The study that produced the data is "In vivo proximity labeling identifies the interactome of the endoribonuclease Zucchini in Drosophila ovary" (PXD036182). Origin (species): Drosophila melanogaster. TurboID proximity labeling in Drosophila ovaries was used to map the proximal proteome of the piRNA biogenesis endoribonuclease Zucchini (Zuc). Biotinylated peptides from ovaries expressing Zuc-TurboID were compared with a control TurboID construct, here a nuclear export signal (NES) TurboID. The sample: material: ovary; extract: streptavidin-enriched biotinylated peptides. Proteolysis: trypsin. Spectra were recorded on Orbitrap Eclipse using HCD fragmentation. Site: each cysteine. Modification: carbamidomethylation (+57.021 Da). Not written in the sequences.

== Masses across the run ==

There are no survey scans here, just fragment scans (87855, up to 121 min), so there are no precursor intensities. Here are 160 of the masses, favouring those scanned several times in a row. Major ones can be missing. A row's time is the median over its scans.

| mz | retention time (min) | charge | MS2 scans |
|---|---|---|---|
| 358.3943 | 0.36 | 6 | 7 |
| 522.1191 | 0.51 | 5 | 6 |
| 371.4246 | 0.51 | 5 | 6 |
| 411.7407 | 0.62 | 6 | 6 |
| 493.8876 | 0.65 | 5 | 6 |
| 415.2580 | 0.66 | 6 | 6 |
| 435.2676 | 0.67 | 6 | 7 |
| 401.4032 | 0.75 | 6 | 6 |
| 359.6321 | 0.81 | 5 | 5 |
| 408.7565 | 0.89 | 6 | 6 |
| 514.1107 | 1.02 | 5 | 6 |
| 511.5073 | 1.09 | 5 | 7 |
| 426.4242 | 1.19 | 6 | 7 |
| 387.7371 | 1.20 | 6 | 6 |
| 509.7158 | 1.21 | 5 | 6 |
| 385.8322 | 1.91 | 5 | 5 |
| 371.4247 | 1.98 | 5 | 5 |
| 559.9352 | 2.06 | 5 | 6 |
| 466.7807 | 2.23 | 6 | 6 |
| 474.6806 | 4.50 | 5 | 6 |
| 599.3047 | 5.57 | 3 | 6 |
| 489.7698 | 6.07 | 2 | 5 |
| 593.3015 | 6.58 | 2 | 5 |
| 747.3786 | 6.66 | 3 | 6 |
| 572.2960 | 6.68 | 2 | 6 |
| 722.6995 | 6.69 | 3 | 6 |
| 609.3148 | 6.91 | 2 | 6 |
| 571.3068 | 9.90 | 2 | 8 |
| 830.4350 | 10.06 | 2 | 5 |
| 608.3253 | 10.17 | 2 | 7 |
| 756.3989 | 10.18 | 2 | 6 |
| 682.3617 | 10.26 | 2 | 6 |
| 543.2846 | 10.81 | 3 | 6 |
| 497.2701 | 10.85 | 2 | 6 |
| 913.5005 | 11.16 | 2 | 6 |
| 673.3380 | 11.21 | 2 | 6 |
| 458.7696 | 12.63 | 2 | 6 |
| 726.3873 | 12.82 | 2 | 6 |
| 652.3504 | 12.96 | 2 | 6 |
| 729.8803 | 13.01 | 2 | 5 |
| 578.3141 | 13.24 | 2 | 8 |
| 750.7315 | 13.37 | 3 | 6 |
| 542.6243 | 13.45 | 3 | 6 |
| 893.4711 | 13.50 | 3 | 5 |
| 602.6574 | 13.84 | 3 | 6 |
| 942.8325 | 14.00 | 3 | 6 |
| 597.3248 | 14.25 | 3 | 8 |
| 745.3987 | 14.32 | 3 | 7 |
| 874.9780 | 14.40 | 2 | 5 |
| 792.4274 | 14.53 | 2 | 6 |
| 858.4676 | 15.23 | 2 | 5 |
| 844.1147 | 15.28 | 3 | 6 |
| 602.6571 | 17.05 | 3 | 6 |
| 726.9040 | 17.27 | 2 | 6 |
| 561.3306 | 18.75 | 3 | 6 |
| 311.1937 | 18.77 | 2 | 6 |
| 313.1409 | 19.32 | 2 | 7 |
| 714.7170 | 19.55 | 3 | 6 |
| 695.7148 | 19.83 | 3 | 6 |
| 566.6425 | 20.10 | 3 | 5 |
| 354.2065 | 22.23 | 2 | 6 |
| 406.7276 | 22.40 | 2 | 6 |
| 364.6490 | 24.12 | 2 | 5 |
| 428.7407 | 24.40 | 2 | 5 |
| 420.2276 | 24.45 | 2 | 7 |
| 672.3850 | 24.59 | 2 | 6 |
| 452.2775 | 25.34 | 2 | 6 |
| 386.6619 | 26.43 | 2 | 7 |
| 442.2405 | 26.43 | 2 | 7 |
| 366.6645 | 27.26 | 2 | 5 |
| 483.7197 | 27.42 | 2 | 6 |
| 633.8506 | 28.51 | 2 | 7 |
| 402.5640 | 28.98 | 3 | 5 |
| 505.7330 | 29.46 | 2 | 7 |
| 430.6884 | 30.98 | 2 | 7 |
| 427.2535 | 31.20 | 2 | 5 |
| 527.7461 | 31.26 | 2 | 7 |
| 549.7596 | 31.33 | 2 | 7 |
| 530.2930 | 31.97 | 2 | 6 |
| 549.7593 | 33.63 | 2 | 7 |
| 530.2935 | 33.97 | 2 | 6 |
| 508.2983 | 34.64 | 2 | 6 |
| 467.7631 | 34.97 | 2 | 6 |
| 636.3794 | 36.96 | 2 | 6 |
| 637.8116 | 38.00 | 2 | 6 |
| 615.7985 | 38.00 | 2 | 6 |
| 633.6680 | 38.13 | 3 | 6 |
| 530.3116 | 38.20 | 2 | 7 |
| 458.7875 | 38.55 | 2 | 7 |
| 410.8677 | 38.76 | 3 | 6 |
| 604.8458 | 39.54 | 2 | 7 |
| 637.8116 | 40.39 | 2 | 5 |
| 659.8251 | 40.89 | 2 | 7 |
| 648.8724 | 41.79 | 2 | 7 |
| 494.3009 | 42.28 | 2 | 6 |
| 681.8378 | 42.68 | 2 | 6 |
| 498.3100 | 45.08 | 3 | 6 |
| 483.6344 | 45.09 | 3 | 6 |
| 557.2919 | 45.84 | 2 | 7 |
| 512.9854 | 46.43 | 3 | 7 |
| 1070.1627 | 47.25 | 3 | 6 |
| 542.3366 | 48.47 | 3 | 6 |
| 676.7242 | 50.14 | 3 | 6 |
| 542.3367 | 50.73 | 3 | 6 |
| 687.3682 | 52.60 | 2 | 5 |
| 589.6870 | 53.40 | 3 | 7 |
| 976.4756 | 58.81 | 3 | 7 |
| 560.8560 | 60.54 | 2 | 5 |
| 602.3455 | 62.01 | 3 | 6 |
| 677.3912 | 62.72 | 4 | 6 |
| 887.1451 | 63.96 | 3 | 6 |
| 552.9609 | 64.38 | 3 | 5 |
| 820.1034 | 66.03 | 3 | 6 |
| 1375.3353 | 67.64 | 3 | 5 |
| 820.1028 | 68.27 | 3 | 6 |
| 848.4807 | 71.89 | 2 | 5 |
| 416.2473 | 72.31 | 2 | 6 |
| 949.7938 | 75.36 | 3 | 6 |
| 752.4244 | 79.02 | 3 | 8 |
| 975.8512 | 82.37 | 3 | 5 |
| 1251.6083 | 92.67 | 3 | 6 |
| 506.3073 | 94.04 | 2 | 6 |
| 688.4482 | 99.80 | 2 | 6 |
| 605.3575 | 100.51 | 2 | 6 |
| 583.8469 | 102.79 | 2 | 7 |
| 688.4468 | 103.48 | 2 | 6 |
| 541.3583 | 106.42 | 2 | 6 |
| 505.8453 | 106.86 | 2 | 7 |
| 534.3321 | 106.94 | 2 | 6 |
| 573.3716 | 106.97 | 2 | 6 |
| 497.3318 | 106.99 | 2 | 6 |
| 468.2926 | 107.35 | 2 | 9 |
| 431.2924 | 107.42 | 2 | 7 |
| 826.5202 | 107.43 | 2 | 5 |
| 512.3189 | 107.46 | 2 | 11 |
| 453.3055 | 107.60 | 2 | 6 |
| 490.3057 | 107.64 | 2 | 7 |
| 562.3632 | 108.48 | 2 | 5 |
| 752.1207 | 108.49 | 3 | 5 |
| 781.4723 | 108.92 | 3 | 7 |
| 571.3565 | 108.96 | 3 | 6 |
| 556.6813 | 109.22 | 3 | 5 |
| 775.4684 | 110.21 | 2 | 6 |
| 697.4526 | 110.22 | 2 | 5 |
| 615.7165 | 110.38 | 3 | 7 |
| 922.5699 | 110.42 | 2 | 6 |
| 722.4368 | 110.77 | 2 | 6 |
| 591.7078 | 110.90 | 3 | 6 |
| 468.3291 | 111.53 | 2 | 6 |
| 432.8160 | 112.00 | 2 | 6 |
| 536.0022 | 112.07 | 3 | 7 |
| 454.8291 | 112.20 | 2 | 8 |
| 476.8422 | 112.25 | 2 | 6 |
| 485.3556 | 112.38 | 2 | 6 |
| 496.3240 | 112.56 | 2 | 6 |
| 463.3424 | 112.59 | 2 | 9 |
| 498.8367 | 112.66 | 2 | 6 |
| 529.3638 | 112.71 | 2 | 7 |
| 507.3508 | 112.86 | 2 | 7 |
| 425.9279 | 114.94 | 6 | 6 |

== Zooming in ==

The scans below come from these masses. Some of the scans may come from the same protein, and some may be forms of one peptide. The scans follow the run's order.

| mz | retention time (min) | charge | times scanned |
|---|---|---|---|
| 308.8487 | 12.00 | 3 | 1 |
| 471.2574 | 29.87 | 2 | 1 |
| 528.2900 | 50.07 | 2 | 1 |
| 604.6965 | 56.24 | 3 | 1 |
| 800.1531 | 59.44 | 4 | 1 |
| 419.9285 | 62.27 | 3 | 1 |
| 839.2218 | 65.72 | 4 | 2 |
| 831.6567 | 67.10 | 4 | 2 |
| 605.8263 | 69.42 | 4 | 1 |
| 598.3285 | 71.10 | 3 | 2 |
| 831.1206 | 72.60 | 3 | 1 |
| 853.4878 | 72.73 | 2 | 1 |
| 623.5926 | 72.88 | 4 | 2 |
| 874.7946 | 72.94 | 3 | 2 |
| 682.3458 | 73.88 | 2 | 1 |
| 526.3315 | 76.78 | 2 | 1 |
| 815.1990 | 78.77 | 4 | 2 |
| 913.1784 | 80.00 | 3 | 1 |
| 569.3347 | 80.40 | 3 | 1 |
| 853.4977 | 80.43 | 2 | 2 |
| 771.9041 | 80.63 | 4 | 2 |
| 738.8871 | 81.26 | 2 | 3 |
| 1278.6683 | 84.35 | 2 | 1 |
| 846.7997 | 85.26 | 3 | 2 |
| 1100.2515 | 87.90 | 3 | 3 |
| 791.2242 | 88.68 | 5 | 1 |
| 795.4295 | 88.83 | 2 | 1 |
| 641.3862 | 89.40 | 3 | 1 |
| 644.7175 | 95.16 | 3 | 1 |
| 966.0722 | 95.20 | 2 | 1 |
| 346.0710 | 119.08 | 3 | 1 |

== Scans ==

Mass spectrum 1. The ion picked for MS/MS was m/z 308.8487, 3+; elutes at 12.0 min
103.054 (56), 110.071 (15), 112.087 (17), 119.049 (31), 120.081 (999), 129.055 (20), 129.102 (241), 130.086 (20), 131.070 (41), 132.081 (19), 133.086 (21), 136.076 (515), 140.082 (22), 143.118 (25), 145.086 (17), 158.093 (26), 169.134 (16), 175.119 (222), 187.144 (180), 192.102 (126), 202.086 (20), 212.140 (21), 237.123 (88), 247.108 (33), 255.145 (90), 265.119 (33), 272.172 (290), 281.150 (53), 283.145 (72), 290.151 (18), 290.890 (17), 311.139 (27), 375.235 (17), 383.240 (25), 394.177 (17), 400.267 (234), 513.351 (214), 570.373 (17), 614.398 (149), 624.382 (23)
Proposed sequence: FYTIKPR, 0.99
From: Lethal (3) 72Dn, isoform B (l(3)72Dn, M9PFG1)
Identified fragments: 120.081 = immonium F, 136.076 = immonium Y, 272.172 = y2, 400.267 = y3, 175.119 = y1, 513.351 = y4, 614.398 = y5, 255.145 = y2-17, 237.123 = internal YT-28, 283.145 = a2, 265.119 = internal YT, 247.108 = internal YT-18, 311.139 = b2, 158.093 = y1-17, 383.240 = y3-17, 112.087 = immonium R-17, 394.177 = b3-18

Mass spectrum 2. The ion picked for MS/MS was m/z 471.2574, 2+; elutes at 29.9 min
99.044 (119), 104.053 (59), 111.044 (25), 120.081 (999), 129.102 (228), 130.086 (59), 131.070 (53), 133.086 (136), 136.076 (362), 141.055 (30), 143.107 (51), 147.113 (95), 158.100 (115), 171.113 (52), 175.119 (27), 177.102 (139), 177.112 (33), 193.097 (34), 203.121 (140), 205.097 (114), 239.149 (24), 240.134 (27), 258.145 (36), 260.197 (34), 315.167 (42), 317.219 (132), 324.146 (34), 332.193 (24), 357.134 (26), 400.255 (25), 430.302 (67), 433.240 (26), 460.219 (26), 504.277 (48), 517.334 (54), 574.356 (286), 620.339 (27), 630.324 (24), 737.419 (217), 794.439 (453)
Proposed sequence: FGYGSLGLK, 0.99
From: peptidylprolyl isomerase (zda, Q7K3D4)
Identified fragments: 120.081 = immonium F, 794.439 = y8, 136.076 = immonium Y, 574.356 = y6, 129.102 = y1-18, 737.419 = y7, 177.102 = a2, 317.219 = y3, 205.097 = b2, 147.113 = y1, 430.302 = y4, 130.086 = y1-17, 517.334 = y5, 171.113 = internal LG, 315.167 = internal GSLG, 258.145 = internal GSL, 260.197 = y2, 240.134 = internal GSL-18

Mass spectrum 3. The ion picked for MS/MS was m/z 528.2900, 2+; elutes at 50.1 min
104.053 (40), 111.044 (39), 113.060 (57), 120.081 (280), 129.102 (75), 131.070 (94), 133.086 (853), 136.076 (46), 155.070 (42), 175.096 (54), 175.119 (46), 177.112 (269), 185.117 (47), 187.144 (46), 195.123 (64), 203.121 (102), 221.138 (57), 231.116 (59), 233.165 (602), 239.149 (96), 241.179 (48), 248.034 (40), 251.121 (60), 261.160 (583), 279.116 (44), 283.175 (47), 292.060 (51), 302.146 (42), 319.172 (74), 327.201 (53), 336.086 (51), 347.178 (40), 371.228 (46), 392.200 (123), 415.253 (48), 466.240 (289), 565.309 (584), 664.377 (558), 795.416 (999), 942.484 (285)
Proposed sequence: IFMVVFSGR, 0.99
From: Trehalose 6-phosphate phosphatase (Tppl, Q9VM18)
Identified fragments: 795.416 = y7, 233.165 = a2, 565.309 = y5, 261.160 = b2, 664.377 = y6, 466.240 = y4, 942.484 = y8, 120.081 = immonium F, 392.200 = b3, 203.121 = internal MV-28, 319.172 = y3, 251.121 = internal FM-28, 231.116 = internal MV, 175.119 = y1, 279.116 = internal FM, 302.146 = y3-17, 104.053 = immonium M

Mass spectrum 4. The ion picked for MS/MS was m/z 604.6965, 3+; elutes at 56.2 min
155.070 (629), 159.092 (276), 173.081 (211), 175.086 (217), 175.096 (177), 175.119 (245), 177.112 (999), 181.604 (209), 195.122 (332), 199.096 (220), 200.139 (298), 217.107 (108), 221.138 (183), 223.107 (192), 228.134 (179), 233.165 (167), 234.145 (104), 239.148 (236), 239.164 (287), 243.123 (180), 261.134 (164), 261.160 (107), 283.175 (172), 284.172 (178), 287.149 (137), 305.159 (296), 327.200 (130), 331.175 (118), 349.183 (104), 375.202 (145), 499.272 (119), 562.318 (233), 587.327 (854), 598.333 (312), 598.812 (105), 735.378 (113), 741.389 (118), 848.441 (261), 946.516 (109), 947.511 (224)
Proposed sequence: no reliable match

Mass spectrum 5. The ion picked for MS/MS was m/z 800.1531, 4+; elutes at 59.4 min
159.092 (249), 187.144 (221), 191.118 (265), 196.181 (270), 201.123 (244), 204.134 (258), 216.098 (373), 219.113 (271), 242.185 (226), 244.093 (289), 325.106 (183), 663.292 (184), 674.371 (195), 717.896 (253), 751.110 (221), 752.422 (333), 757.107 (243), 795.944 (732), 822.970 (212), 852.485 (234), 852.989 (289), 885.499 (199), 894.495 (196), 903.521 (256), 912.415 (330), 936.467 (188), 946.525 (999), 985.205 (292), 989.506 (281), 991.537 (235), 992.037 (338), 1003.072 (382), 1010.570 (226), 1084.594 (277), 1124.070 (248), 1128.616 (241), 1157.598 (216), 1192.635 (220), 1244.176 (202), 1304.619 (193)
Proposed sequence: FADDTYTESYISTIGVDFKIRTIELDGK, 0.90
From: FI01544p (Rab1, O18332)
Identified fragments: 946.525 = y17^2, 795.944 = y14^2, 1003.072 = y18^2, 752.422 = y20^3, 852.989 = y15^2+i, 1084.594 = y19^2, 219.113 = b2, 191.118 = a2, 204.134 = y2, 717.896 = y12^2, 201.123 = internal IS, 852.485 = y15^2, 242.185 = internal KI, 1192.635 = y21^2, 894.495 = y16-17^2, 674.371 = y6

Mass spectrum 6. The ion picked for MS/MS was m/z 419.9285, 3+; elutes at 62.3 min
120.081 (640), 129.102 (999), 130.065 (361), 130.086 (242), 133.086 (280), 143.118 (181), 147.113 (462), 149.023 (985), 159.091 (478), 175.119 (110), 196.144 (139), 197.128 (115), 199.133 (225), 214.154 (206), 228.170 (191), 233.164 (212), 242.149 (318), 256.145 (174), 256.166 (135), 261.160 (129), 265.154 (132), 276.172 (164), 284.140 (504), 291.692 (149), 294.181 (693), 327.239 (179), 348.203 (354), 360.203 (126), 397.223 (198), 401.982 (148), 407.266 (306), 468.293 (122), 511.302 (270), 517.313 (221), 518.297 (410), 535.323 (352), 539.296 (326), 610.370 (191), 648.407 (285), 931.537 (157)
Proposed sequence: VKVPWLQIFK, 0.99
From: Major facilitator superfamily transporter 17, isoform F (MFS17, Q494G7)
Identified fragments: 129.102 = y1-18, 294.181 = y2, 120.081 = immonium F, 159.091 = immonium W, 147.113 = y1, 518.297 = y4-17, 535.323 = y4, 407.266 = y3, 648.407 = y5, 511.302 = internal KVPW, 130.086 = y1-17, 517.313 = y4-18, 397.223 = internal PWL, 228.170 = b2, 610.370 = b5, 327.239 = b3, 276.172 = y2-18, 931.537 = y7

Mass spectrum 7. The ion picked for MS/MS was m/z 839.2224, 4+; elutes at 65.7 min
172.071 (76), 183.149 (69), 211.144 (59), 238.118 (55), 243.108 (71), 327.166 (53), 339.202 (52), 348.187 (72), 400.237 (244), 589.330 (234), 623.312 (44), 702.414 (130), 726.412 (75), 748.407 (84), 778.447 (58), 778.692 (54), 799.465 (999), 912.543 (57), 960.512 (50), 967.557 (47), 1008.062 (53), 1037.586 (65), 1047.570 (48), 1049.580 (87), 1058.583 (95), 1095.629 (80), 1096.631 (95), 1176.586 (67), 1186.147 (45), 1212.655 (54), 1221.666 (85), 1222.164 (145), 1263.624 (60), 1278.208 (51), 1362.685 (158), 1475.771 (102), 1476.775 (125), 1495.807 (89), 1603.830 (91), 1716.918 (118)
Proposed sequence: VFSVLREESESVLQLKGLTPTGALPLGALSGGK, 0.90
From: Serine/threonine-protein phosphatase 2B catalytic subunit 2 (Pp2B-14D, Q27889) (or a close relative)
Identified fragments: 799.465 = y9, 400.237 = y9^2, 589.330 = y7, 1362.685 = b12, 1222.164 = b23^2+i, 702.414 = y8, 1476.775 = b13+i, 1716.918 = b15, 1475.771 = b13, 1058.583 = b19^2, 1603.830 = b14, 1049.580 = b19-18^2, 1221.666 = b23^2, 348.187 = y4, 183.149 = internal LP-28, 1176.586 = b10, 1263.624 = b11, 211.144 = internal LP, 912.543 = y10, 1212.655 = b23-18^2, 327.166 = internal PTGA, 1008.062 = b18^2, 339.202 = internal GALP, 1278.208 = b24^2, 960.512 = b8, 1186.147 = b22^2, 623.312 = b11-18^2

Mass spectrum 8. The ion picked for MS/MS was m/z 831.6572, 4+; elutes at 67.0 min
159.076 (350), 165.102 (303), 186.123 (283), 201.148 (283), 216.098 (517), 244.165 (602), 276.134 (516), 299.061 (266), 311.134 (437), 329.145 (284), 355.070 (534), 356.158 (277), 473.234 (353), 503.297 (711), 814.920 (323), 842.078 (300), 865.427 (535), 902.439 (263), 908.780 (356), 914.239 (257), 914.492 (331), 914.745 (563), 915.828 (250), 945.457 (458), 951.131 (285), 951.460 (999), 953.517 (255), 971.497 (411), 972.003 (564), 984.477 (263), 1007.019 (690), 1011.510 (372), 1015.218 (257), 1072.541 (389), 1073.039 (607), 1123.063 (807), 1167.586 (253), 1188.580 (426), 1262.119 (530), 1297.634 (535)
Proposed sequence: SATNVEQAFMTMAAEIKNRVGPPSSATDNASK, 0.90
From: FI01544p (Rab1, O18332)
Identified fragments: 1123.063 = y22^2, 1007.019 = y20^2, 1073.039 = y21^2+i, 972.003 = y19^2+i, 1297.634 = y25^2, 865.427 = y25^3, 1262.119 = y24^2, 311.134 = internal EQA-18, 1188.580 = y23^2, 971.497 = y19^2, 1072.541 = y21^2, 473.234 = b5, 159.076 = b2, 814.920 = y16^2, 951.131 = y27^3, 329.145 = internal EQA, 356.158 = b4-18

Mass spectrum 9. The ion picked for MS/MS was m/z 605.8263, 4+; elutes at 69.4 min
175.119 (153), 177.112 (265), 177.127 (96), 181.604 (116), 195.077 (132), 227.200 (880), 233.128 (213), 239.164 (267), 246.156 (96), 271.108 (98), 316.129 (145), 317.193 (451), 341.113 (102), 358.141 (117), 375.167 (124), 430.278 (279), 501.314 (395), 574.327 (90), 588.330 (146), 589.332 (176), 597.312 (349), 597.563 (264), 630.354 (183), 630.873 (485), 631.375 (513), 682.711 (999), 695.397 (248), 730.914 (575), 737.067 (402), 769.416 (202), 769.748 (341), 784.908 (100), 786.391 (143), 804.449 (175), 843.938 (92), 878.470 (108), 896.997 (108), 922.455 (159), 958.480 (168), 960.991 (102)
Proposed sequence: NPYPRNAFAELRITFEALAAR, 0.99
From: Krueppel homolog 2 (Kr-h2, Q9V447)
Identified fragments: 682.711 = y18^3, 730.914 = y13^2, 631.375 = y11^2+i, 630.873 = y11^2, 317.193 = y3, 737.067 = y19^3, 501.314 = y5, 769.748 = y20^3+i, 430.278 = y4, 695.397 = y12^2, 769.416 = y20^3, 630.354 = y6, 804.449 = y14^2, 175.119 = y1, 195.077 = b2-17, 375.167 = b3, 358.141 = b3-17, 878.470 = y8, 246.156 = y2, 574.327 = y10^2

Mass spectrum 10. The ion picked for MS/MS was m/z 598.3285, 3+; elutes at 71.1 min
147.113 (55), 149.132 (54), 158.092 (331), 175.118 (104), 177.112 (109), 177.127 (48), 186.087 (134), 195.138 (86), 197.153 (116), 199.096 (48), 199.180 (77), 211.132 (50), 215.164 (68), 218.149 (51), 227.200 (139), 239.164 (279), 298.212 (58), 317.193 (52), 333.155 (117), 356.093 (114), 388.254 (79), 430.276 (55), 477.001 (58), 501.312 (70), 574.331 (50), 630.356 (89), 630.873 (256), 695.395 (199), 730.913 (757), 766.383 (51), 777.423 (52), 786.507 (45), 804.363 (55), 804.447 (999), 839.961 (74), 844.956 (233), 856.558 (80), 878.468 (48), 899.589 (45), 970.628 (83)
Relative to scan 9, this peptide measures about 627.31 Da lighter. Shared peaks include that scan's y5, y6, y8, y10^2, y11^2, y12^2, y13^2 and y14^2.
Proposed sequence: NAFAELRITFEALAAR, 0.99
From: Krueppel homolog 2 (Kr-h2, Q9V447)
Identified fragments: 804.447 = y14^2, 730.913 = y13^2, 158.092 = a2, 630.873 = y11^2, 695.395 = y12^2, 186.087 = b2, 333.155 = b3, 175.118 = y1, 630.356 = y6, 839.961 = y15^2, 501.312 = y5, 430.276 = y4, 777.423 = y7, 317.193 = y3, 574.331 = y10^2, 878.468 = y8

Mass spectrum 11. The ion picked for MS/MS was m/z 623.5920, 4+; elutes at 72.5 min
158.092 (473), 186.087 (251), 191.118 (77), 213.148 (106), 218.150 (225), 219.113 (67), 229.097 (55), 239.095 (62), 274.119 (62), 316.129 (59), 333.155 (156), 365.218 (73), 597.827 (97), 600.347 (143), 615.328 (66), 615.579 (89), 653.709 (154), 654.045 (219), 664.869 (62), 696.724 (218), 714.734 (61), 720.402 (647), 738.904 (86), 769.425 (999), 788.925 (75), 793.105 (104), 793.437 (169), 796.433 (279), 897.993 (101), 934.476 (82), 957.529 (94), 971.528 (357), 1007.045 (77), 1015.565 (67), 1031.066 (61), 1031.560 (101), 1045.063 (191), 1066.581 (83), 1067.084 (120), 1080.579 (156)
Compared with scan 10, this peptide measures about 698.38 Da heavier. Recurring here: scan 10's b2 and b3. Moved by the same mass: scan 10's y3 to 1015.565 (y10 here).
Proposed sequence: NAFAELRITFEALAARSPPAFAK, 0.99
From: Krueppel homolog 2 (Kr-h2, Q9V447)
Identified fragments: 769.425 = y21^3, 720.402 = y20^3, 158.092 = a2, 186.087 = b2, 218.150 = y2, 654.045 = y18^3+i, 696.724 = y19^3, 793.437 = y22^3+i, 333.155 = b3, 653.709 = y18^3, 600.347 = y12^2, 793.105 = y22^3, 191.118 = internal AF-28, 788.925 = y15^2, 365.218 = y3, 1015.565 = y10, 219.113 = internal AF, 664.869 = y13^2, 316.129 = b3-17

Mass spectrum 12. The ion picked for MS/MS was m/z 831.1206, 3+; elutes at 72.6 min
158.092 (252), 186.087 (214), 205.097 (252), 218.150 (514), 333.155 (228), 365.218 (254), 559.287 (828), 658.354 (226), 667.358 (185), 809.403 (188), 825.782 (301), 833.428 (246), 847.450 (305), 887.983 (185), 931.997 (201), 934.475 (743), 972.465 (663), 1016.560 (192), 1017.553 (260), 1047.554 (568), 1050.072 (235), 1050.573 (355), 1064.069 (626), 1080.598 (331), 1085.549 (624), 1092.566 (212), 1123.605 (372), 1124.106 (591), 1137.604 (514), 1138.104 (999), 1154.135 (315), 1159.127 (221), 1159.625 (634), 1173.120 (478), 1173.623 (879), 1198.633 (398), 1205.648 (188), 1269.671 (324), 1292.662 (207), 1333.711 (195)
The same neutral mass as scan 11, in a different charge state and at about the same time. Shared peaks include that scan's b2, b3, y2 and y3.
Proposed sequence: NAFAELRITFEALAARSPPAFAK, 0.90
From: Krueppel homolog 2 (Kr-h2, Q9V447)
Identified fragments: 1138.104 = b21^2+i, 1173.623 = b22^2+i, 1064.069 = b20^2, 1137.604 = b21^2, 218.150 = y2, 1173.120 = b22^2, 365.218 = y3, 158.092 = a2, 333.155 = b3, 186.087 = b2, 1292.662 = b11, 1016.560 = b9, 887.983 = b16^2
Another precursor seems to contribute: IATDTSLRYAIQLITTANLVCR, charge 3, m/z 831.79; its peaks: 833.428 = y7, 934.475 = y8, 1047.554 = y9, 1092.566 = b10, 1205.648 = b11, 1333.711 = b12

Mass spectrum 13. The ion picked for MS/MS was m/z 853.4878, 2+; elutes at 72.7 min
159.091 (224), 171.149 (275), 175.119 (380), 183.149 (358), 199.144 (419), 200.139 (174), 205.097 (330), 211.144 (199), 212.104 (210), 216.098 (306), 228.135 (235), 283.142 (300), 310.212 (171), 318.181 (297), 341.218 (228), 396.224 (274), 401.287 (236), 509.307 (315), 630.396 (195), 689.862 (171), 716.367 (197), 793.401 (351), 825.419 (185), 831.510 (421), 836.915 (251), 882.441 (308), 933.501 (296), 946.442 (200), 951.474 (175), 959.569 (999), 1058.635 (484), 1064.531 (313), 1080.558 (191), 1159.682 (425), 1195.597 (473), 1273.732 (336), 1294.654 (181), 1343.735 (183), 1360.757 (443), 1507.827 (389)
Proposed sequence: VVFSNTVQSLMVIIR, 0.99
From: G protein alpha i subunit (Galphai, P20353)
Identified fragments: 959.569 = y8, 1058.635 = y9, 1360.757 = y12, 1159.682 = y10, 831.510 = y7, 199.144 = b2, 1507.827 = y13, 175.119 = y1, 1273.732 = y11, 216.098 = internal NT, 171.149 = a2, 401.287 = y3, 228.135 = internal VQ, 1343.735 = y12-17, 200.139 = internal VQ-28
Another precursor seems to contribute: GFLINLIDSPGHVDFSSEVTAALR, charge 3, m/z 853.45; its peaks: 205.097 = b2, 318.181 = b3, 630.396 = y6, 933.501 = y9, 1195.597 = y11, 1294.654 = y12

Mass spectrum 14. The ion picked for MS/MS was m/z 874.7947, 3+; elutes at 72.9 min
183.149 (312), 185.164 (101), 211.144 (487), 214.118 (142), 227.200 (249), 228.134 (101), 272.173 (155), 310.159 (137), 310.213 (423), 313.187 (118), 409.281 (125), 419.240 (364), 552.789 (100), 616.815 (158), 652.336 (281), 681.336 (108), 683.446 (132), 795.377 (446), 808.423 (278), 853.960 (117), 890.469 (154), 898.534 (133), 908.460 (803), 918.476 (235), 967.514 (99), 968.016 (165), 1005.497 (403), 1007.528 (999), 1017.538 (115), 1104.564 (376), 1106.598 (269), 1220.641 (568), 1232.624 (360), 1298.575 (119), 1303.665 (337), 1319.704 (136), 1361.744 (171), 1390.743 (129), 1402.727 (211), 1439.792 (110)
Proposed sequence: no confident match

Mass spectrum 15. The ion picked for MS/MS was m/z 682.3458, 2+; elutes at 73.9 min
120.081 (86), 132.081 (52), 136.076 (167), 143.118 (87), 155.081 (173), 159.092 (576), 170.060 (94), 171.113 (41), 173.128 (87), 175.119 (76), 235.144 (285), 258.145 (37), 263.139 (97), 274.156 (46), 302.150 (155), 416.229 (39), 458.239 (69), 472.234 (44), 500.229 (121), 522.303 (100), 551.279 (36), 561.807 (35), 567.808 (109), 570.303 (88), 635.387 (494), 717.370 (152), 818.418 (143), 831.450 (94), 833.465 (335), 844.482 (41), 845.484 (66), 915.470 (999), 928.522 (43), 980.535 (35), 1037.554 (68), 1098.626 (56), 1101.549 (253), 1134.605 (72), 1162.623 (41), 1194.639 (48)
Proposed sequence: YVWPTFFTFR, 0.99
From: Membrane-bound acylglycerophosphatidylinositol O-acyltransferase frj (frj, Q9VMD5)
Identified fragments: 915.470 = y7, 159.092 = immonium W, 235.144 = a2, 1101.549 = y8, 136.076 = immonium Y, 717.370 = y5, 818.418 = y6, 263.139 = b2, 570.303 = y4, 120.081 = immonium F, 175.119 = y1, 458.239 = y7^2, 551.279 = y8^2

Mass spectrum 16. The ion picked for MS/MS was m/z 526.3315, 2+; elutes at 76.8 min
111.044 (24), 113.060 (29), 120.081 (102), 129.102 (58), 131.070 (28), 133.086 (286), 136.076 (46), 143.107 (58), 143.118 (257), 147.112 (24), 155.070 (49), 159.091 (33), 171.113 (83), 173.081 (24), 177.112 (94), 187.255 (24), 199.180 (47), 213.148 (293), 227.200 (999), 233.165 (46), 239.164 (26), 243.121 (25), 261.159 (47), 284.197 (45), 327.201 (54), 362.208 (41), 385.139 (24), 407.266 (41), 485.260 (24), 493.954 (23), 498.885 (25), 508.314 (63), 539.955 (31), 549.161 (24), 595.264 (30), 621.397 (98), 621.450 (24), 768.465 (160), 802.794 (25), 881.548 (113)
Proposed sequence: GILFLTFIK, 0.99
From: RE26090p (CG15111, Q8IGV0)
Identified fragments: 143.118 = a2, 768.465 = y6, 881.548 = y7, 120.081 = immonium F, 621.397 = y5, 171.113 = b2, 508.314 = y4, 129.102 = y1-18, 284.197 = b3, 407.266 = y3, 362.208 = internal FLT, 147.112 = y1

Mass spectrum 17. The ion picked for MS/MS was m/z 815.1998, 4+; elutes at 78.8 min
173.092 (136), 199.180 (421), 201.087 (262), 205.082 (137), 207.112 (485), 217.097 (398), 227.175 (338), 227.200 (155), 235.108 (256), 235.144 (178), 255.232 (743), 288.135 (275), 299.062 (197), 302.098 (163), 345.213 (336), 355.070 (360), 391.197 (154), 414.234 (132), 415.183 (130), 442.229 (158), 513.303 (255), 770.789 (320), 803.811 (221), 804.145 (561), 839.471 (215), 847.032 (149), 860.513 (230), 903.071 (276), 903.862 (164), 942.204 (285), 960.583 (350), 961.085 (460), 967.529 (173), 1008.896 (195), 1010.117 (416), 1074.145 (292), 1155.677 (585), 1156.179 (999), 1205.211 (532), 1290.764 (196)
Proposed sequence: LIVYNNLAMTQIKIAAYDAALQSVEHVLR, 0.60 / other, 0.40
From: peptidylprolyl isomerase (zda, Q7K3D4), if the peptide is right
Identified fragments: 199.180 = a2, 227.175 = b2, 839.471 = y7, 967.529 = y8

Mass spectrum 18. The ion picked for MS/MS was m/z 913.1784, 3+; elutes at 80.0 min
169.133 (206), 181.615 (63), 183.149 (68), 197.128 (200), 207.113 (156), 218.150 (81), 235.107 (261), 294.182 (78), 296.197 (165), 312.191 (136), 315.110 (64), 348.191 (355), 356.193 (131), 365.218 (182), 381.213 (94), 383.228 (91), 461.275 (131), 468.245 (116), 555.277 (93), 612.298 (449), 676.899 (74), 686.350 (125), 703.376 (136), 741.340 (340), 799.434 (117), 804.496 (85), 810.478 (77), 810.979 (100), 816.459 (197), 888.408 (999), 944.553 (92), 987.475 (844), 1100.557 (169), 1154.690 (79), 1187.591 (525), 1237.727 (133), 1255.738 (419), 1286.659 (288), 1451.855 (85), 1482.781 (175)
Proposed sequence: SFLLNQLKPITPVVSLVFEGSSYAK, 0.99
From: Meiosis regulator and mRNA stability factor 1, isoform D (Marf1, Q7KWG9)
Identified fragments: 888.408 = y8, 987.475 = y9, 1187.591 = y11, 612.298 = y6, 1255.738 = b11, 348.191 = b3, 741.340 = y7, 1286.659 = y12, 235.107 = b2, 169.133 = internal PV-28, 197.128 = internal PV, 816.459 = b7, 1482.781 = y14, 1100.557 = y10, 296.197 = internal PVV, 207.113 = a2, 703.376 = b6, 312.191 = internal PIT, 1237.727 = b11-18, 356.193 = internal LNQ, 461.275 = b4, 686.350 = b6-17, 799.434 = b7-17, 468.245 = y4, 810.979 = b15-18^2+i, 381.213 = y3, 555.277 = y5, 944.553 = b8, 383.228 = internal PVVS, 1451.855 = b13, 218.150 = y2, 1154.690 = b10, 294.182 = internal PIT-18, 810.478 = b15-18^2, 676.899 = b12^2

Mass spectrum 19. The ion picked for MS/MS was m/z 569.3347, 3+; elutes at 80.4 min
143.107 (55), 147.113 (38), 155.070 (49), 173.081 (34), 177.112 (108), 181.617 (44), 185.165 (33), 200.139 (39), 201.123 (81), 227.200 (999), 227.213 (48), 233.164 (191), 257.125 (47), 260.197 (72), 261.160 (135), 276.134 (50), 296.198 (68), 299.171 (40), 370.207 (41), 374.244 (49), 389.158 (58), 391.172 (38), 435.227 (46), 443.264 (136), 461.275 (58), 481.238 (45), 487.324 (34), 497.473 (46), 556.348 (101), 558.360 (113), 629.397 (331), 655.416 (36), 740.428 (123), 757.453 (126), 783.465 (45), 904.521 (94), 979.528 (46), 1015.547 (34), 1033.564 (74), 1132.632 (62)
Proposed sequence: FIISIVEFQAANILK, 0.99
From: Krueppel homolog 2 (Kr-h2, Q9V447)
Identified fragments: 629.397 = y6, 233.164 = a2, 443.264 = b4-18, 261.160 = b2, 757.453 = y7, 740.428 = y7-17, 558.360 = y5, 556.348 = b5-18, 904.521 = y8, 201.123 = internal IS, 1033.564 = y9, 260.197 = y2, 1132.632 = y10, 461.275 = b4, 276.134 = internal FQ, 374.244 = b3, 257.125 = internal AAN, 370.207 = internal AANI, 299.171 = internal ANI, 147.113 = y1, 655.416 = b6-18, 1015.547 = y9-18, 487.324 = y4

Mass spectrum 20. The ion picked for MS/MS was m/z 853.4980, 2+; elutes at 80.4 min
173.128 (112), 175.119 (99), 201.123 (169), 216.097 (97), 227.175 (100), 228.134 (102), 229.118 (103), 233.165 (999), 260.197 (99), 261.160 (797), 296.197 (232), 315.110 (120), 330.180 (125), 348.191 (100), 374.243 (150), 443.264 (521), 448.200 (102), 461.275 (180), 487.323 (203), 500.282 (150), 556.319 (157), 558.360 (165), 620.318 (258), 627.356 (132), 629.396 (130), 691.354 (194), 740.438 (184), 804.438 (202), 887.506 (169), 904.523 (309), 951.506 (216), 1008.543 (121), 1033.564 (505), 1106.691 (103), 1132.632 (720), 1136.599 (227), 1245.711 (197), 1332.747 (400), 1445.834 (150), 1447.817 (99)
The same neutral mass as scan 19, at another charge and at about the same time. Shared peaks include scan 19's b4, y2, y4, y5, y6, y8, y9 and y10.
Proposed sequence: FIISIVEFQAANILK, 0.99
From: Krueppel homolog 2 (Kr-h2, Q9V447)
Identified fragments: 233.165 = a2, 261.160 = b2, 1132.632 = y10, 443.264 = b4-18, 1033.564 = y9, 1332.747 = y12, 904.523 = y8, 487.323 = y4, 1245.711 = y11, 461.275 = b4, 201.123 = internal IS, 558.360 = y5, 1445.834 = y13, 374.243 = b3, 629.396 = y6, 173.128 = internal IS-28, 229.118 = internal VE, 228.134 = internal NI, 227.175 = internal II, 260.197 = y2

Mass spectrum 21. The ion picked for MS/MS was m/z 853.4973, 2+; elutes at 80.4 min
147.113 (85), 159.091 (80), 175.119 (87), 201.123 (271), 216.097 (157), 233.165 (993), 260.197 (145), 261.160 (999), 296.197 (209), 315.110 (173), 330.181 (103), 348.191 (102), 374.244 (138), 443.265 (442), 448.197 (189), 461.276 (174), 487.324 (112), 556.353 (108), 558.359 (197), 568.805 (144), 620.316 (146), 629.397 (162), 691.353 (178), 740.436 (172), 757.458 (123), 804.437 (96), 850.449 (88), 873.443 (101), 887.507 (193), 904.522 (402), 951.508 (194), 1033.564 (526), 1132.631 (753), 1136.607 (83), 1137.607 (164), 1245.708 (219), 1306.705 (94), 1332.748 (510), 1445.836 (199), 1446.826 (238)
The same precursor as scan 20 and at about the same time. The peaks in common include scan 20's y5, y6, y8, y9, y10, y11, y12 and y13.
Proposed sequence: FIISIVEFQAANILK, 0.99
From: Krueppel homolog 2 (Kr-h2, Q9V447)
Identified fragments: 261.160 = b2, 233.165 = a2, 1132.631 = y10, 1033.564 = y9, 1332.748 = y12, 443.265 = b4-18, 904.522 = y8, 201.123 = internal IS, 1245.708 = y11, 1445.836 = y13, 558.359 = y5, 461.276 = b4, 740.436 = y7-17, 629.397 = y6, 260.197 = y2, 374.244 = b3, 757.458 = y7, 487.324 = y4, 556.353 = b5-18, 147.113 = y1

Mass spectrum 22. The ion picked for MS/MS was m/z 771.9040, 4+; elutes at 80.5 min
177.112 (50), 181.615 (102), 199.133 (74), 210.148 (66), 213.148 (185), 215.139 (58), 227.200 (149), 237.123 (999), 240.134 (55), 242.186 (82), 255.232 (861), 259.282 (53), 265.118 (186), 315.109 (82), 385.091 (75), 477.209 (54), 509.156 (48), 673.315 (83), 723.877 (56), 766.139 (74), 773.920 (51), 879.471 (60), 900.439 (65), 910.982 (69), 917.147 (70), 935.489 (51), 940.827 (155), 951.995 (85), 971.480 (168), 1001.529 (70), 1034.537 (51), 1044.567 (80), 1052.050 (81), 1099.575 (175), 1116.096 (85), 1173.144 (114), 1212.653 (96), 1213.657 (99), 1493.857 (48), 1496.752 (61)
Proposed sequence: TYANYQIKTVEEVGYLLKAVQAYYEK, 0.90
From: Trehalose 6-phosphate phosphatase (Tppl, Q9VM18)
Identified fragments: 237.123 = a2, 265.118 = b2, 1099.575 = y9, 971.480 = y8, 940.827 = y24^3, 1213.657 = y10+i, 1212.653 = y10, 951.995 = y16^2, 1116.096 = y19^2, 673.315 = y5, 242.186 = internal IK, 1052.050 = y18^2, 917.147 = y23^3, 1001.529 = y17^2, 900.439 = y7, 477.209 = internal ANYQ

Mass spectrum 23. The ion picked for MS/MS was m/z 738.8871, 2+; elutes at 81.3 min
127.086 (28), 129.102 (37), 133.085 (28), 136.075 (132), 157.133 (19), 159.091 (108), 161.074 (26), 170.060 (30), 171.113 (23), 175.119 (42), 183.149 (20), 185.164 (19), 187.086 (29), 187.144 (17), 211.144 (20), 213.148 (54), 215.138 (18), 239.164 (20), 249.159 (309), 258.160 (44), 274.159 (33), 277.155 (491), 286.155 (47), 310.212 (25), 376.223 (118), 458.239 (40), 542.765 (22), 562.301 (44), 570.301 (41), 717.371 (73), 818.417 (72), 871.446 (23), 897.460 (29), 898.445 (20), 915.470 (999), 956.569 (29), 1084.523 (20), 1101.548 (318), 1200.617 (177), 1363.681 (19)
Against scan 15, this peptide measures about 113.08 Da heavier. Recurring here: that scan's y1, y4, y5, y6, y7, y7^2 and y8. Shifted by that mass: scan 15's b2 to 376.223 (b3 here).
Proposed sequence: LYVWPTFFTFR, 0.99
From: Membrane-bound acylglycerophosphatidylinositol O-acyltransferase frj (frj, Q9VMD5)
Identified fragments: 915.470 = y7, 277.155 = b2, 1101.548 = y8, 249.159 = a2, 1200.617 = y9, 136.075 = immonium Y, 376.223 = b3, 159.091 = immonium W, 717.371 = y5, 818.417 = y6, 286.155 = internal VW, 258.160 = internal VW-28, 562.301 = b4, 175.119 = y1, 570.301 = y4, 458.239 = y7^2, 897.460 = y7-18, 542.765 = y8-17^2, 898.445 = y7-17, 1084.523 = y8-17, 1363.681 = y10

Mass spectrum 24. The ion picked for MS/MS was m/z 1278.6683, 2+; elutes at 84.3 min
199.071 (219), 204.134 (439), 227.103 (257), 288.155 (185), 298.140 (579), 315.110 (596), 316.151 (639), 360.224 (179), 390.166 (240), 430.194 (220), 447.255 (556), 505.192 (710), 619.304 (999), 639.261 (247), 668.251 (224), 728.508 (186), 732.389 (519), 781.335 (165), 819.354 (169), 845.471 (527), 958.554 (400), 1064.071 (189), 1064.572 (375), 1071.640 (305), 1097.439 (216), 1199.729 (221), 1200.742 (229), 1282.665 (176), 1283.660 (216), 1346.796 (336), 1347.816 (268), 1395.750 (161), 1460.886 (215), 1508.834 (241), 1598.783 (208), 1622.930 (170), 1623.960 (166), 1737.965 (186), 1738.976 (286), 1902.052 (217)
Proposed sequence: [+42.0106]-SSVNPEYDYLFKLLLIGDSGVGK, 0.99
From: FI01544p (Rab1, O18332)
Identified fragments: 619.304 = y7, 505.192 = internal PEYD, 316.151 = b3, 298.140 = b3-18, 447.255 = y5, 845.471 = y9, 732.389 = y8, 204.134 = y2, 958.554 = y10, 1064.572 = y19^2+i, 1346.796 = y13, 1071.640 = y11, 1738.976 = y16+i, 227.103 = internal PE, 639.261 = b6-17, 390.166 = internal PEY, 1200.742 = y12+i, 668.251 = internal PEYDY, 1199.729 = y12, 430.194 = b4, 199.071 = b2-18, 1097.439 = b9, 1598.783 = b13, 1064.071 = y19^2, 1737.965 = y16, 288.155 = a3, 360.224 = y4, 1622.930 = y15, 819.354 = b7, 781.335 = internal PEYDYL

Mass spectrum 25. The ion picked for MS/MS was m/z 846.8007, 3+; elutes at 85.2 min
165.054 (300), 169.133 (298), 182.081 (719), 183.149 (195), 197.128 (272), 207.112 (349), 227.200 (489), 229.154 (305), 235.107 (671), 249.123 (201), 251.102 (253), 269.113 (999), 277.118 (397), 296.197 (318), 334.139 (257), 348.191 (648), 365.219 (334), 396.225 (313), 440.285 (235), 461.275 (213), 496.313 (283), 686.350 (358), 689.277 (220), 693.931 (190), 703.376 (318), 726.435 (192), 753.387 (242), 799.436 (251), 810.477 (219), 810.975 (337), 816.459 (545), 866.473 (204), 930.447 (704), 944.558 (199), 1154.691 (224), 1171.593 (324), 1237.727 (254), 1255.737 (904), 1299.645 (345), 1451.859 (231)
Relative to scan 18, this peptide measures about 199.13 Da lighter. The peaks in common include scan 18's b3, b4, b6, b7, b8, b10, b11 and b13. Moved by the same mass: that scan's y3 to 182.081 (y1 here), y4 to 269.113 (y2 here), y8 to 689.277 (y6 here).
Proposed sequence: SFLLNQLKPITPVVSLVFEGSSY, 0.99
From: Meiosis regulator and mRNA stability factor 1, isoform D (Marf1, Q7KWG9)
Identified fragments: 269.113 = y2, 1255.737 = b11, 182.081 = y1, 235.107 = b2, 348.191 = b3, 816.459 = b7, 277.118 = internal FE, 686.350 = b6-17, 207.112 = a2, 810.975 = b15-17^2, 296.197 = internal PVV, 703.376 = b6, 169.133 = internal PV-28, 496.313 = internal PVVSL, 197.128 = internal PV, 334.139 = internal FEG, 1237.727 = b11-18, 251.102 = y2-18, 799.436 = b7-17, 440.285 = internal KPIT, 1451.859 = b13, 1154.691 = b10, 689.277 = y6, 810.477 = b15-18^2, 461.275 = b4, 249.123 = internal FE-28, 944.558 = b8, 726.435 = b13^2

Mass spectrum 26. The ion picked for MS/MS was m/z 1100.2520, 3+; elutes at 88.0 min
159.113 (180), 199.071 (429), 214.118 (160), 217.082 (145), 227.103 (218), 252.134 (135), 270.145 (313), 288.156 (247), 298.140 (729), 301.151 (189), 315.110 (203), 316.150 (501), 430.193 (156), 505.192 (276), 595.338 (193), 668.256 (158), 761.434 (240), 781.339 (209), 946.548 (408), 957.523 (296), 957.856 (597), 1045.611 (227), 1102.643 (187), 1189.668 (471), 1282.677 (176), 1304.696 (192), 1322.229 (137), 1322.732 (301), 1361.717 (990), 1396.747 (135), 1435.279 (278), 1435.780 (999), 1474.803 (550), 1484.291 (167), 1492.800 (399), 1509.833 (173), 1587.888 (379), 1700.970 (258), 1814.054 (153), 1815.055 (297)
Compared with scan 24, the neutral mass is about 742.41 Da heavier. Shared peaks include that scan's b3 and b4. Shifted by that mass: that scan's y2 to 946.548 (y8 here), y4 to 1102.643 (y10 here), y5 to 1189.668 (y11 here), y7 to 1361.717 (y13 here), y8 to 1474.803 (y14 here).
Proposed sequence: [+42.0106]-SSVNPEYDYLFKLLLIGDSGVGKSCLLLR, 0.99
From: FI01544p (Rab1, O18332)
Identified fragments: 1361.717 = y13, 298.140 = b3-18, 1474.803 = y14, 316.150 = b3, 1189.668 = y11, 199.071 = b2-18, 946.548 = y8, 1587.888 = y15, 1322.732 = y23^2+i, 1815.055 = y17+i, 1435.279 = y25^2, 505.192 = internal PEYD, 1700.970 = y16, 288.156 = a3, 761.434 = y6, 1045.611 = y9, 227.103 = internal PE, 781.339 = internal PEYDYL, 595.338 = y11^2, 1304.696 = y12, 301.151 = internal SVN, 1102.643 = y10, 214.118 = internal VN, 668.256 = internal PEYDY, 430.193 = b4, 1814.054 = y17, 217.082 = b2, 1322.229 = y23^2

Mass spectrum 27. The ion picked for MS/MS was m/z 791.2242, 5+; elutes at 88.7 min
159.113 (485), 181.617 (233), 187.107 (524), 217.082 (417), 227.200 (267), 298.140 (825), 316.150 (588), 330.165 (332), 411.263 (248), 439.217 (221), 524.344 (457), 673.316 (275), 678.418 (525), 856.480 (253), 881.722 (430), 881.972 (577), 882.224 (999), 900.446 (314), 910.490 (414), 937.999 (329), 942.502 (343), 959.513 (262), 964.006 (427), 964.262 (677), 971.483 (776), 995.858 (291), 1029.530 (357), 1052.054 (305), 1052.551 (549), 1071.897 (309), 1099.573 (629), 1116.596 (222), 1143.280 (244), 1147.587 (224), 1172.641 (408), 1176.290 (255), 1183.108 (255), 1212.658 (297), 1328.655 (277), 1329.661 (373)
Against scan 22, this peptide measures about 867.50 Da heavier. Shared peaks include scan 22's y5, y7, y8, y9, y10 and y18^2.
Proposed sequence: VSELPTLKTYANYQIKTVEEVGYLLKAVQAYYEK, 0.90
From: Trehalose 6-phosphate phosphatase (Tppl, Q9VM18)
Identified fragments: 298.140 = b3-18, 971.483 = y8, 1099.573 = y9, 316.150 = b3, 1052.551 = y18^2+i, 187.107 = b2, 159.113 = a2, 1172.641 = y20^2, 330.165 = internal SEL, 900.446 = y7, 1052.054 = y18^2, 1212.658 = y10, 673.316 = y5, 439.217 = y3

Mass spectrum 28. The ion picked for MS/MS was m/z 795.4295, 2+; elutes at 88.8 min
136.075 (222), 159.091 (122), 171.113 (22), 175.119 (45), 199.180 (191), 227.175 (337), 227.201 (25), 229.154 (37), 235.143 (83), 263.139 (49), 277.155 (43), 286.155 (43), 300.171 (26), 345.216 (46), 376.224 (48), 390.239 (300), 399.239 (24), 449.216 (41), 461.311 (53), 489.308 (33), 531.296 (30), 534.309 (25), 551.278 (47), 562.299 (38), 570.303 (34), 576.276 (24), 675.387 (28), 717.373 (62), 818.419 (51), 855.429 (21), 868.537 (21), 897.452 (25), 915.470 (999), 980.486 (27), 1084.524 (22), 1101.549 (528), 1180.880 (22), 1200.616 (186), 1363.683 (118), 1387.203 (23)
Compared with scan 23, this peptide measures about 113.08 Da heavier. Shared peaks include that scan's y1, y4, y5, y6, y7, y8, y9 and y10. Moved by the same mass: that scan's b2 to 390.239 (b3 here), b3 to 489.308 (b4 here), b4 to 675.387 (b5 here).
Proposed sequence: LLYVWPTFFTFR, 0.99
From: Membrane-bound acylglycerophosphatidylinositol O-acyltransferase frj (frj, Q9VMD5)
Identified fragments: 915.470 = y7, 1101.549 = y8, 227.175 = b2, 390.239 = b3, 136.075 = immonium Y, 199.180 = a2, 1200.616 = y9, 159.091 = immonium W, 1363.683 = y10, 235.143 = internal YV-28, 717.373 = y5, 461.311 = a4, 818.419 = y6, 263.139 = internal YV, 376.224 = internal LYV, 551.278 = y8^2, 175.119 = y1, 286.155 = internal VW, 277.155 = internal LY, 449.216 = internal YVW, 562.299 = internal LYVW, 570.303 = y4, 489.308 = b4, 675.387 = b5, 897.452 = y7-18, 1084.524 = y8-17

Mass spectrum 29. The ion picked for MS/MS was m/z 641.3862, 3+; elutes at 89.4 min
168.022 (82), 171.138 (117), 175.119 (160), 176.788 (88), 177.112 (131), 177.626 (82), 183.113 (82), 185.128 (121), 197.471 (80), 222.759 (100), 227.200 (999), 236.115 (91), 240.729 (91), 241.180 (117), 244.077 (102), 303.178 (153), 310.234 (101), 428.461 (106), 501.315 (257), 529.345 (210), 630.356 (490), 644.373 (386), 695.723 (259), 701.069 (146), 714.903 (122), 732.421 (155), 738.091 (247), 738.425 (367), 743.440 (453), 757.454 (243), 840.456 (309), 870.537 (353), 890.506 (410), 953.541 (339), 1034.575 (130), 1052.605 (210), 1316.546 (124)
Proposed sequence: NIDRIEVLVLLDLIGAR, 0.99
From: Glutaminyl-peptide cyclotransferase (QC, Q9VRQ9)
Identified fragments: 644.373 = y6, 870.537 = y8, 953.541 = b8, 840.456 = b7, 757.454 = y7, 1052.605 = b9, 529.345 = y5, 175.119 = y1, 303.178 = y3

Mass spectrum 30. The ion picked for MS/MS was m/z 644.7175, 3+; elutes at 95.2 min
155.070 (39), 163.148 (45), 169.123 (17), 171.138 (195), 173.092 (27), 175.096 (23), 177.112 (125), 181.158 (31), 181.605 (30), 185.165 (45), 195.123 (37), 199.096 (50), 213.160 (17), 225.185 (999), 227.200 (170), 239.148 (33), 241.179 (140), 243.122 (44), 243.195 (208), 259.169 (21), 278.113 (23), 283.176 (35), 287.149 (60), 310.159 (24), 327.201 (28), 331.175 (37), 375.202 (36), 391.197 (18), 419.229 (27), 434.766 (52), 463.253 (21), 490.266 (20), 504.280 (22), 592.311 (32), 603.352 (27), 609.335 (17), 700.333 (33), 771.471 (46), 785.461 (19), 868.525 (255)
Proposed sequence: VIYNILSFLPGNLNLLK picked at isotope +1, 0.85 / other, 0.15
From: Tyrosine-protein phosphatase 99A (Ptp99A, P35832)
Identified fragments: 868.525 = y8, 434.766 = y8^2, 771.471 = y7, 185.165 = a2, 603.352 = b5, 490.266 = b4, 785.461 = b7-18, 213.160 = b2

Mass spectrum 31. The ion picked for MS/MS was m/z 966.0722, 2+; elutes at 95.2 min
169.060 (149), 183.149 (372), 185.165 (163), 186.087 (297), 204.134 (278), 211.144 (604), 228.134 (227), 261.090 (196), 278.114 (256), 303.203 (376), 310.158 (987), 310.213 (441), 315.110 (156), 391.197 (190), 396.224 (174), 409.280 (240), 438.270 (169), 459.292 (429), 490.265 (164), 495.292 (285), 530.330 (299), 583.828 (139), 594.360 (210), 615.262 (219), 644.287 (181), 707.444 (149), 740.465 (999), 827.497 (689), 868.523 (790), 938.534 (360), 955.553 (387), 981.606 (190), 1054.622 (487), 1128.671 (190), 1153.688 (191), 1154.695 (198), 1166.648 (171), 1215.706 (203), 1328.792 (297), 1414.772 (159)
Proposed sequence: VIYNILSFLPGNLNLLK, 0.90
From: Tyrosine-protein phosphatase 99A (Ptp99A, P35832)
Identified fragments: 868.523 = y8, 1328.792 = y12, 1215.706 = y11, 1128.671 = y10, 981.606 = y9, 490.265 = b4, 185.165 = a2

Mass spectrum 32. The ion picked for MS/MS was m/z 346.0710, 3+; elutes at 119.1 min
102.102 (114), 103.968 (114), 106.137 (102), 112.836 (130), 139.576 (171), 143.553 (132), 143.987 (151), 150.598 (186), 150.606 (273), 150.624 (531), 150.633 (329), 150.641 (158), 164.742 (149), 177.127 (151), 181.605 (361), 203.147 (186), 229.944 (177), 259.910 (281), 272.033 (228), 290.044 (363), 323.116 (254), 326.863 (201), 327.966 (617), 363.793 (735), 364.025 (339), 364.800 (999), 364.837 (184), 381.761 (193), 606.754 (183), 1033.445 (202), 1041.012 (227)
Proposed sequence: unassigned

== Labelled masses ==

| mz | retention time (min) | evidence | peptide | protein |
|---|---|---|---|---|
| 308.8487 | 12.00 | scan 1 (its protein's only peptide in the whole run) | FYTIKPR | l(3)72Dn (rests on one peptide) |
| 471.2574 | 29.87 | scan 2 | FGYGSLGLK | zda |
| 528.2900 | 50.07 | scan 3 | IFMVVFSGR | Tppl |
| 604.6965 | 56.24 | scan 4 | unlabelled | - |
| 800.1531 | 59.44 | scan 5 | FADDTYTESYISTIGVDFKIRTIELDGK | Rab1 |
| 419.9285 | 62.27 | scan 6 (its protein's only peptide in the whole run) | VKVPWLQIFK | MFS17 (rests on one peptide) |
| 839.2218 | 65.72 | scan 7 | VFSVLREESESVLQLKGLTPTGALPLGALSGGK | Pp2B-14D (or a close relative) |
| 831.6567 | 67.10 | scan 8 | SATNVEQAFMTMAAEIKNRVGPPSSATDNASK | Rab1 |
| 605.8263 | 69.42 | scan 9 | NPYPRNAFAELRITFEALAAR | Kr-h2 |
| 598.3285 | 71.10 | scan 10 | NAFAELRITFEALAAR | Kr-h2 |
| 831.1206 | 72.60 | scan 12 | NAFAELRITFEALAARSPPAFAK | Kr-h2 |
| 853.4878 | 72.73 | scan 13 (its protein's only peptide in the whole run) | VVFSNTVQSLMVIIR | Galphai (rests on one peptide) |
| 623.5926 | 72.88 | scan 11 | NAFAELRITFEALAARSPPAFAK | Kr-h2 |
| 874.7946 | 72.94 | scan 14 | unlabelled | - |
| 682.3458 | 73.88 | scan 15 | YVWPTFFTFR | frj |
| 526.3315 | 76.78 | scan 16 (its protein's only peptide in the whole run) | GILFLTFIK | RE26090p (Q8IGV0) (rests on one peptide) |
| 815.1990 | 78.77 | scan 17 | LIVYNNLAMTQIKIAAYDAALQSVEHVLR (uncertain) | zda, if the peptide is right |
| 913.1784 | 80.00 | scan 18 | SFLLNQLKPITPVVSLVFEGSSYAK | Marf1 |
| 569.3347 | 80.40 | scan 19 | FIISIVEFQAANILK | Kr-h2 |
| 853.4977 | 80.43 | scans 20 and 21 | FIISIVEFQAANILK | Kr-h2 |
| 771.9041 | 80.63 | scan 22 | TYANYQIKTVEEVGYLLKAVQAYYEK | Tppl |
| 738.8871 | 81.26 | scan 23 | LYVWPTFFTFR | frj |
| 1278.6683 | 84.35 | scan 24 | [+42.0106]-SSVNPEYDYLFKLLLIGDSGVGK | Rab1 |
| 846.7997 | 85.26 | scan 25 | SFLLNQLKPITPVVSLVFEGSSY | Marf1 |
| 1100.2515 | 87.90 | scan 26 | [+42.0106]-SSVNPEYDYLFKLLLIGDSGVGKSCLLLR | Rab1 |
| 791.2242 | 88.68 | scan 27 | VSELPTLKTYANYQIKTVEEVGYLLKAVQAYYEK | Tppl |
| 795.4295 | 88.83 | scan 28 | LLYVWPTFFTFR | frj |
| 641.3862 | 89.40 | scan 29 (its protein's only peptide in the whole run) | NIDRIEVLVLLDLIGAR | QC (rests on one peptide) |
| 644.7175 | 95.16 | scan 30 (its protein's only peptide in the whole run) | VIYNILSFLPGNLNLLK picked at isotope +1 | Ptp99A (rests on one peptide) |
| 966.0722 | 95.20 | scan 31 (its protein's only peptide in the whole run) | VIYNILSFLPGNLNLLK | Ptp99A (rests on one peptide) |
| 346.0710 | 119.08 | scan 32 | unlabelled | - |

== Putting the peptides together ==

- Scans 3, 22 and 27: 3 peptides of Trehalose 6-phosphate phosphatase (Tppl, Q9VM18). These scans cover residues 68-76 and 239-272 of its 276 residues.
- Scans 5, 8, 24 and 26: 4 peptides of FI01544p (Rab1, O18332). These scans cover residues 2-58 and 157-188 of its 205 residues.
- Scans 9, 10, 11, 12, 19, 20 and 21: 4 peptides of Krueppel homolog 2 (Kr-h2, Q9V447). These scans cover residues 169-183 and 226-253 of its 276 residues.
- Scans 15, 23 and 28: 3 peptides of Membrane-bound acylglycerophosphatidylinositol O-acyltransferase frj (frj, Q9VMD5). These scans cover residues 243-254 of its 489 residues.
- Scans 18 and 25: 2 peptides of Meiosis regulator and mRNA stability factor 1, isoform D (Marf1, Q7KWG9). These scans cover residues 275-299 of its 1305 residues.